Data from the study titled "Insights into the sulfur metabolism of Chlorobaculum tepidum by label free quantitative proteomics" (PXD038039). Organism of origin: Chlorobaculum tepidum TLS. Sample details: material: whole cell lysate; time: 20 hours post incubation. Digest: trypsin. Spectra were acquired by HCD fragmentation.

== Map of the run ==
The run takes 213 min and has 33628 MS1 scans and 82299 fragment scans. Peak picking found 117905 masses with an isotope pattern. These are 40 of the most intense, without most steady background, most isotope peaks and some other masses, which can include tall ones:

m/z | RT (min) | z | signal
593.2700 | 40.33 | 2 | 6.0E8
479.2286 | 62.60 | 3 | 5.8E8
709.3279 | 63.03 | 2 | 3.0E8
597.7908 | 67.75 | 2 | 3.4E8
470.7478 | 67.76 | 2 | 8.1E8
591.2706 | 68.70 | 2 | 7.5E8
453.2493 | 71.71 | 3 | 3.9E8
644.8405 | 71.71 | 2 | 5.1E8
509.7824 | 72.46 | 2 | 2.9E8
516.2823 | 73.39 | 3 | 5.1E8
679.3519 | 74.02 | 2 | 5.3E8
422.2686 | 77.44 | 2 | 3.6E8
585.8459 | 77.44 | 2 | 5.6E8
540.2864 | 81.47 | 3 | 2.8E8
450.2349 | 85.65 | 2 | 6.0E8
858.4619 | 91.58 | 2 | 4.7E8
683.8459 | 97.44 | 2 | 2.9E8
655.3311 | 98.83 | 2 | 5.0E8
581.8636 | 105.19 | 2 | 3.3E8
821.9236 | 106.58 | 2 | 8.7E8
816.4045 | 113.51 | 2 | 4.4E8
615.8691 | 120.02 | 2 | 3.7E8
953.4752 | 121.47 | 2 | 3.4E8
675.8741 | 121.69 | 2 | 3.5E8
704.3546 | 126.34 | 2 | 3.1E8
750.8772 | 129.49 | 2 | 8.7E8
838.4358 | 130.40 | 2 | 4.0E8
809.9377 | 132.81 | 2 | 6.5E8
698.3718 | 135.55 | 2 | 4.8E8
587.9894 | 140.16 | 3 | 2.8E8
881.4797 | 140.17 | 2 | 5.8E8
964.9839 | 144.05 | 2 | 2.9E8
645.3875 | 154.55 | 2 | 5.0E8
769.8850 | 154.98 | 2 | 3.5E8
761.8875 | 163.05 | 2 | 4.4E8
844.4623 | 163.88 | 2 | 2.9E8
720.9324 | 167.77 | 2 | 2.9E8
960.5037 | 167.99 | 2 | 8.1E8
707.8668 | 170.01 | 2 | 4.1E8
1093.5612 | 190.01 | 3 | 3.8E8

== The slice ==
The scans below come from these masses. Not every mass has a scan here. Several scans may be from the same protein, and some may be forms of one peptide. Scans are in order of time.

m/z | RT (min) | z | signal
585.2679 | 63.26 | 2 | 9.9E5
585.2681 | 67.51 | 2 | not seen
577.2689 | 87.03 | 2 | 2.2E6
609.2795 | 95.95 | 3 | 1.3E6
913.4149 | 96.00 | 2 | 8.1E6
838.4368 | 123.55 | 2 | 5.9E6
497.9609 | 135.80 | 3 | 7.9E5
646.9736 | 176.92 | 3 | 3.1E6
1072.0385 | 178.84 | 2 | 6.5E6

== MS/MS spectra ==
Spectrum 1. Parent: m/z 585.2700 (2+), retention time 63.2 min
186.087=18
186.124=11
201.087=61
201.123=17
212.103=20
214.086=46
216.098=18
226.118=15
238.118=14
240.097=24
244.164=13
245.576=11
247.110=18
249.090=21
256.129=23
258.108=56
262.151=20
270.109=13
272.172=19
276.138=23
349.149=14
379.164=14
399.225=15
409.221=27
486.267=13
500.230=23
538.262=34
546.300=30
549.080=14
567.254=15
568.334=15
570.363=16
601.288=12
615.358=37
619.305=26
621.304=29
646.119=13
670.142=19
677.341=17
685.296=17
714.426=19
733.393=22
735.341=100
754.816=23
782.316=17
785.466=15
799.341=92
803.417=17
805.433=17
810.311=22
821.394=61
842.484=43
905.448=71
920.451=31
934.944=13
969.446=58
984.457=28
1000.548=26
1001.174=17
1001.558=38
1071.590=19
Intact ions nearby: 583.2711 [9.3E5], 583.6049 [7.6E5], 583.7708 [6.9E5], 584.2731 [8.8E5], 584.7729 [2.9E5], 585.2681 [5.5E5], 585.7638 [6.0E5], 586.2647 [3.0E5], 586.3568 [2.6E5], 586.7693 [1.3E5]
What each peak is: 201.087 b2 | 240.097 b3-H2O | 258.108 b3 | 262.151 y2 | 409.221 y3 | 538.262 y4 | 685.296 y5 | 735.341 y6-CH4SO | 782.316 y6-NH3 | 799.341 y6 | 905.448 y8-CH4SO | 969.446 y8
First choice: AEGINM(+15.99)EFSR
Posterior probability: 0.90
Lower-ranked matches: none in contention
Source protein: Methyltransferase, putative (CT1040, Q8KDK7)

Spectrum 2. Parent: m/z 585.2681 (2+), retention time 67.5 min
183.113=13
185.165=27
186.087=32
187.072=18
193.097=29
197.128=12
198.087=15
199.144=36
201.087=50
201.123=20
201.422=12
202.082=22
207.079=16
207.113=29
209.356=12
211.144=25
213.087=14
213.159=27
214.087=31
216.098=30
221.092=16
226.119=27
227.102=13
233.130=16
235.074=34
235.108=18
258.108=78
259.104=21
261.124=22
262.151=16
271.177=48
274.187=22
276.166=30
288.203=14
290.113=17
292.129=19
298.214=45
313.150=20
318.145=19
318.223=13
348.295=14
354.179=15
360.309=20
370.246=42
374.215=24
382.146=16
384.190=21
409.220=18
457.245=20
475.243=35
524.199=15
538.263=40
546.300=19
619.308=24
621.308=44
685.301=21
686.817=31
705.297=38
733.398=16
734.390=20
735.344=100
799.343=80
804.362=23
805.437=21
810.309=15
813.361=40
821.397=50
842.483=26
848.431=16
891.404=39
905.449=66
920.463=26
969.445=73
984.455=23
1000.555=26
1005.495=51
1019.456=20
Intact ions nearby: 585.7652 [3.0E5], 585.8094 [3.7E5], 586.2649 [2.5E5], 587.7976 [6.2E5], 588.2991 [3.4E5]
The same precursor as scan 1, but 4 min later. The peaks in common include scan 1's b2, b3, y2, y3, y4, y5, y6 and y8.
What each peak is: 201.087 b2 | 258.108 b3 | 262.151 y2 | 409.220 y3 | 538.263 y4 | 685.301 y5 | 735.344 y6-CH4SO | 799.343 y6 | 848.431 y7-CH4SO | 905.449 y8-CH4SO | 969.445 y8
First choice: AEGINM(+15.99)EFSR
Posterior probability: 0.99
Lower-ranked matches: none in contention
Source protein: Methyltransferase, putative (CT1040, Q8KDK7)

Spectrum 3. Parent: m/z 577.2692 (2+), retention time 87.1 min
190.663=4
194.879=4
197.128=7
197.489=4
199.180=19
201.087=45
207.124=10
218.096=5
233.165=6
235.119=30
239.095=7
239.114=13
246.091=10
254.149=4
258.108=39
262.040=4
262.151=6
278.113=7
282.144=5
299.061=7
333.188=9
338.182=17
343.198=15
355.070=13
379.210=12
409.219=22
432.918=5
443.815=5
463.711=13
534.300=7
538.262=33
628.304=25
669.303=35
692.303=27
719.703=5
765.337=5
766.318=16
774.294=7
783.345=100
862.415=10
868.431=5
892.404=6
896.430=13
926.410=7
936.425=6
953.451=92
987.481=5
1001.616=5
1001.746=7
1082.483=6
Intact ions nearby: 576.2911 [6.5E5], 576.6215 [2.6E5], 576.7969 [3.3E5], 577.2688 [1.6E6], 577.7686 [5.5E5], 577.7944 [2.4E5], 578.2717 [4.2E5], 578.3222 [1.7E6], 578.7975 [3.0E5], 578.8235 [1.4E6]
Compared with scan 2, the neutral mass is about 16.00 Da lighter. Recurring here: scan 2's b2, b3, y2, y3 and y4. Shifted by that mass: that scan's y5 to 669.303, y6 to 783.345, y8 to 953.451.
What each peak is: 201.087 b2 | 218.096 NM-CO internal | 246.091 NM internal | 258.108 b3 | 262.151 y2 | 409.219 y3 | 538.262 y4 | 669.303 y5 | 765.337 y6-H2O | 766.318 y6-NH3 | 783.345 y6 | 896.430 y7 | 936.425 y8-NH3 | 953.451 y8 | 1082.483 y9
First choice: AEGINMEFSR
Posterior probability: 0.99
Lower-ranked matches: none in contention
Source protein: Methyltransferase, putative (CT1040, Q8KDK7)

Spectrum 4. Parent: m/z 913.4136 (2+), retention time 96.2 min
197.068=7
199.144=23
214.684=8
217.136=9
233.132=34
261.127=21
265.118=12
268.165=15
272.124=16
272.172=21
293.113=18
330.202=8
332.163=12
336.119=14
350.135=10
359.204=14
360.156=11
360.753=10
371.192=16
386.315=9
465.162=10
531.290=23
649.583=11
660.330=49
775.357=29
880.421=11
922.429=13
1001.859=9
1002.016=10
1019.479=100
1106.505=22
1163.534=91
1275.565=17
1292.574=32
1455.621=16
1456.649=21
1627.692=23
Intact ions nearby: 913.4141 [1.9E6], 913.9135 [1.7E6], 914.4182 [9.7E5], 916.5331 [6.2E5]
What each peak is: 199.144 b2 | 265.118 YE-CO internal | 272.124 VGD internal | 272.172 y2 | 293.113 YE internal | 332.163 SPF internal | 336.119 GDY internal | 350.135 YEG internal | 359.204 y3 | 360.156 PFD internal | 371.192 b4 | 465.162 GDYE internal | 531.290 y5 | 660.330 y6 | 775.357 y7 | 922.429 y8 | 1019.479 y9 | 1106.505 y10 | 1163.534 y11 | 1292.574 y12 | 1627.692 y15
First choice: VVGDYEGSPFDEATSPR
Posterior probability: 0.99
Lower-ranked matches: none in contention
Source protein: Methyltransferase, putative (CT1040, Q8KDK7)

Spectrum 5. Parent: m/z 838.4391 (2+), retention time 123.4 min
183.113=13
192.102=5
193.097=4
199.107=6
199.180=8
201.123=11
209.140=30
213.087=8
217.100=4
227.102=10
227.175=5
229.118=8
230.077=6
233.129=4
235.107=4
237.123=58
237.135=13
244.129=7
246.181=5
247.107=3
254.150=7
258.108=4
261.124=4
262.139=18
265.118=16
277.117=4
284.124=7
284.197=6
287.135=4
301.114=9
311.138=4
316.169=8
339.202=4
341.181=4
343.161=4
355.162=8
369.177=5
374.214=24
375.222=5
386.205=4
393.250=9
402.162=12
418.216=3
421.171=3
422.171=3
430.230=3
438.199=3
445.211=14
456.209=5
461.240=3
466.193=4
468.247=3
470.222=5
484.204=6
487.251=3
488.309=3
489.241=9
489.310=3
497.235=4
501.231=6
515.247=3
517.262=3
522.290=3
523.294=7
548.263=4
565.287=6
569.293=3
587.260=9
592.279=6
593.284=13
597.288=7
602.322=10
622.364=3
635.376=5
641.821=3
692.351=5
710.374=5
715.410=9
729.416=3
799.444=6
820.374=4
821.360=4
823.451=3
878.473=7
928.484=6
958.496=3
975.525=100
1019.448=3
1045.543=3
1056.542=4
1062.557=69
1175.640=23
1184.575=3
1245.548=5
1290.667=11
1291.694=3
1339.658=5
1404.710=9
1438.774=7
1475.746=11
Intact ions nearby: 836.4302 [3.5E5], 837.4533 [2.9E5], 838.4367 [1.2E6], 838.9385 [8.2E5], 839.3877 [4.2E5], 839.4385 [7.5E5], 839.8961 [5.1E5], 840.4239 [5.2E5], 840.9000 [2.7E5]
What each peak is: 183.113 b2-H2O | 199.180 LL-CO internal | 201.123 b2 | 227.175 LL internal | 229.118 DL internal | 230.077 ND internal | 233.129 PY-CO internal | 254.150 b3-H2O | 261.124 PY internal | 287.135 TAN internal | 301.114 AND internal | 343.161 NDL internal | 369.177 b4-NH3 | 374.214 y3 | 386.205 b4 | 402.162 TAND internal | 461.240 LSPY internal | 484.204 b5-NH3 | 489.241 y4 | 501.231 b5 | 597.288 b6-NH3 | 602.322 y5 | 715.410 y6 | 878.473 y7 | 958.496 y8-NH3 | 975.525 y8 | 1056.542 b10-H2O | 1062.557 y9 | 1175.640 y10 | 1290.667 y11 | 1404.710 y12 | 1475.746 y13
First choice: VTANDLSPYLLDQAR
Posterior probability: 0.99
Lower-ranked matches: none in contention
Source protein: Methyltransferase, putative (CT1040, Q8KDK7)

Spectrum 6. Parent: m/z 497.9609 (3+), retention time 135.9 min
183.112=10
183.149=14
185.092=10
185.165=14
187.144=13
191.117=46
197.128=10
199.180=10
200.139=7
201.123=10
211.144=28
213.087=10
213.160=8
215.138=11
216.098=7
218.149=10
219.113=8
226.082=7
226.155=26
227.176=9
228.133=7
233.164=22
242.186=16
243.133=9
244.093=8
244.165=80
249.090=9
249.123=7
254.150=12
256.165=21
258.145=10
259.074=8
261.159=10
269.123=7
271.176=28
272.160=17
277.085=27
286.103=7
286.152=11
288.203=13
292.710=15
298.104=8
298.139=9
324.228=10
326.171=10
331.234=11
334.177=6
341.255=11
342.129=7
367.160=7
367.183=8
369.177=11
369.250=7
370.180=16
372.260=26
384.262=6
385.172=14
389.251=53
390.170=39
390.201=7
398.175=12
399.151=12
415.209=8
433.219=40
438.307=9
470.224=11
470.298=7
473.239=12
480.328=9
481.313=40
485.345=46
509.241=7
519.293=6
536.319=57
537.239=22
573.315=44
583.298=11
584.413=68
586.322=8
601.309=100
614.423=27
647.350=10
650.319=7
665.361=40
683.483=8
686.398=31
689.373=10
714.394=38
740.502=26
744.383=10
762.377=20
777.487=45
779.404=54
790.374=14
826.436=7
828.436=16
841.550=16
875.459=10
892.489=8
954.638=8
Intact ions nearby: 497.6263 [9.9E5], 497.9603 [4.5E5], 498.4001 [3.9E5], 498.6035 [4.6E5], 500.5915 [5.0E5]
What each peak is: nothing assigned
First choice: no peptide assigned
Seems to contain ions of: M(+15.99)ELFLTGVVLKPK/3 at m/z 497.63, with 244.165 y2 | 277.085 b2 | 372.260 y3 | 390.170 b3 | 485.345 y4 | 537.239 b4 | 584.413 y5 | 650.319 b5 | 683.483 y6 | 740.502 y7 | 841.550 y8 | 954.638 y9

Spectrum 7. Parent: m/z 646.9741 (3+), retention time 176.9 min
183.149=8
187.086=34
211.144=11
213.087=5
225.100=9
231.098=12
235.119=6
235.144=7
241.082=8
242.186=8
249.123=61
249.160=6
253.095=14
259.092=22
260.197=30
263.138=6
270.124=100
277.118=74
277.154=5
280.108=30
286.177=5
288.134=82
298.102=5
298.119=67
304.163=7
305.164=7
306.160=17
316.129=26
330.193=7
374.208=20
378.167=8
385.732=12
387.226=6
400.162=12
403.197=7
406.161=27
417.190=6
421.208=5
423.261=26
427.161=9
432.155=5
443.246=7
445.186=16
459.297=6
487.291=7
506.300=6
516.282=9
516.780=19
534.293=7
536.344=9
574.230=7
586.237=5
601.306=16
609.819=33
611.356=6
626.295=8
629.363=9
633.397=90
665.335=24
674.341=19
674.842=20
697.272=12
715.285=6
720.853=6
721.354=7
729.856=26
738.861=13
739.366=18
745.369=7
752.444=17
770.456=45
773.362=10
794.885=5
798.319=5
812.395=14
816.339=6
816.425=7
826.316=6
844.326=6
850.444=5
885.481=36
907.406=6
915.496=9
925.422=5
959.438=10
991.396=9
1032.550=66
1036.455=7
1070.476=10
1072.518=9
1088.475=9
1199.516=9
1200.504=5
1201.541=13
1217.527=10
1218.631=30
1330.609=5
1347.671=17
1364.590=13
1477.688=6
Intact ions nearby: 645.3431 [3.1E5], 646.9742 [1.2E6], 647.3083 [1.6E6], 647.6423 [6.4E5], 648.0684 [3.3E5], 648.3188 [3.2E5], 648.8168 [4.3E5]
What each peak is: 183.149 PL-CO internal | 211.144 PL internal | 225.100 DH-CO internal | 231.098 EE-CO internal | 235.119 HP internal | 241.082 EE-H2O internal | 242.186 y2-H2O | 249.123 FE-CO internal | 249.160 LY-CO internal | 253.095 DH internal | 259.092 EE internal | 260.197 y2 | 277.118 FE internal | 277.154 LY internal | 288.134 a2 | 298.119 b2-H2O | 316.129 b2 | 374.208 PLY internal | 385.732 y6++ | 400.162 FDH internal | 406.161 FEE internal | 423.261 y3 | 443.246 y7++ | 445.186 b3-H2O | 487.291 PLYL internal | 516.780 y8++ | 536.344 y4 | 574.230 b4-H2O | 586.237 WFDH internal | 601.306 y9-NH3++ | 609.819 y9++ | 633.397 y5 | 665.335 y10-H2O++ | 674.341 y10++ | 674.842 y10++ iso1 | 729.856 y11-H2O++ | 738.861 y11++ | 739.366 y11++ iso1 | 770.456 y6 | 812.395 y12++ | 885.481 y7 | 1032.550 y8 | 1218.631 y9 | 1347.671 y10
First choice: EWFEEWFDHPLYLK
Posterior probability: 0.99
Lower-ranked matches: none in contention
Source protein: Methyltransferase, putative (CT1040, Q8KDK7)

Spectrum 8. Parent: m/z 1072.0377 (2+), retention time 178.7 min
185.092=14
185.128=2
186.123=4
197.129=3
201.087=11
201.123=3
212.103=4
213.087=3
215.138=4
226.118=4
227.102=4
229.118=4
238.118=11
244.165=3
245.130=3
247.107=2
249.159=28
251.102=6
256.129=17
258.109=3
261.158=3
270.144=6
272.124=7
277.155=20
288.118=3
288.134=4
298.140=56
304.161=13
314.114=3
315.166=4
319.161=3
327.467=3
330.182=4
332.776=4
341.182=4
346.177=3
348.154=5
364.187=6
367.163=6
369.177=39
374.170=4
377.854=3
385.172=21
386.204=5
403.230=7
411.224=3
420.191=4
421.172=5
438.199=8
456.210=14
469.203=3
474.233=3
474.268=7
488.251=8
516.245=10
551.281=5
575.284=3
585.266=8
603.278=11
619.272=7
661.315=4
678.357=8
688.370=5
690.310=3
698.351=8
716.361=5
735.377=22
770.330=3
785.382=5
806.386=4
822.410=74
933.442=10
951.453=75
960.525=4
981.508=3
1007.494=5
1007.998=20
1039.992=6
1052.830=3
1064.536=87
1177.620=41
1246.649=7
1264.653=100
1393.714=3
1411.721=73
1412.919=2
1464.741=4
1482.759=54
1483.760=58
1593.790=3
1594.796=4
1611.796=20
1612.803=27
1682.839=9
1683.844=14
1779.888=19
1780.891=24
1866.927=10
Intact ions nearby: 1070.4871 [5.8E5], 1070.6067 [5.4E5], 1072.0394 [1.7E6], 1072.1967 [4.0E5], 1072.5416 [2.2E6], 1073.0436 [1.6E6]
What each peak is: 185.092 SP internal | 201.087 AE internal | 201.123 SL internal | 229.118 VE internal | 238.118 SPA-H2O internal | 249.159 a2 | 251.102 YS internal | 256.129 SPA internal | 272.124 AEA internal | 277.155 b2 | 298.140 PAE internal | 304.161 y2 | 346.177 b3-H2O | 348.154 YSP internal | 364.187 b3 | 369.177 PAEA internal | 385.172 SPAE internal | 386.204 y3-NH3 | 403.230 y3 | 474.268 y4 | 516.245 PAEAF internal | 603.278 PAEAFS internal | 661.315 b6 | 678.357 y6 | 735.377 y7 | 822.410 y8 | 933.442 y9-H2O | 951.453 y9 | 1064.536 y10 | 1177.620 y11 | 1246.649 y12-H2O | 1264.653 y12 | 1393.714 y13-H2O | 1411.721 y13 | 1464.741 y14-H2O | 1482.759 y14 | 1483.760 y14 iso1 | 1593.790 y15-H2O | 1594.796 y15-H2O iso1 | 1611.796 y15 | 1612.803 y15 iso1 | 1682.839 y16 | 1683.844 y16 iso1 | 1779.888 y17 | 1780.891 y17 iso1 | 1866.927 y18
First choice: IYSPAEAFSLLESGGFAVER
Posterior probability: 0.99
Lower-ranked matches: none in contention
Source protein: Methyltransferase, putative (CT1040, Q8KDK7)

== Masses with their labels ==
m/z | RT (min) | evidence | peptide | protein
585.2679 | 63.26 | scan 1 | AEGINM(+15.99)EFSR | Methyltransferase, putative (Q8KDK7)
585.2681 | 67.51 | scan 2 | AEGINM(+15.99)EFSR | Methyltransferase, putative (Q8KDK7)
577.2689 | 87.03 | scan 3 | AEGINMEFSR | Methyltransferase, putative (Q8KDK7)
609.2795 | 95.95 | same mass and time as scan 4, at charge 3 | VVGDYEGSPFDEATSPR | Methyltransferase, putative (Q8KDK7)
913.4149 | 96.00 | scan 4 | VVGDYEGSPFDEATSPR | Methyltransferase, putative (Q8KDK7)
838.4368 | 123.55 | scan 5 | VTANDLSPYLLDQAR | Methyltransferase, putative (Q8KDK7)
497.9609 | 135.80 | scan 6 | unlabelled | -
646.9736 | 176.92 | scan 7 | EWFEEWFDHPLYLK | Methyltransferase, putative (Q8KDK7)
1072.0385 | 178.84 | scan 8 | IYSPAEAFSLLESGGFAVER | Methyltransferase, putative (Q8KDK7)

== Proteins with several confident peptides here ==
- Scans 1, 2, 3, 4, 5, 7 and 8: 5 peptides of Methyltransferase, putative (CT1040, Q8KDK7). These scans cover residues 15-28, 82-96, 101-110 and 218-254 of its 266 residues.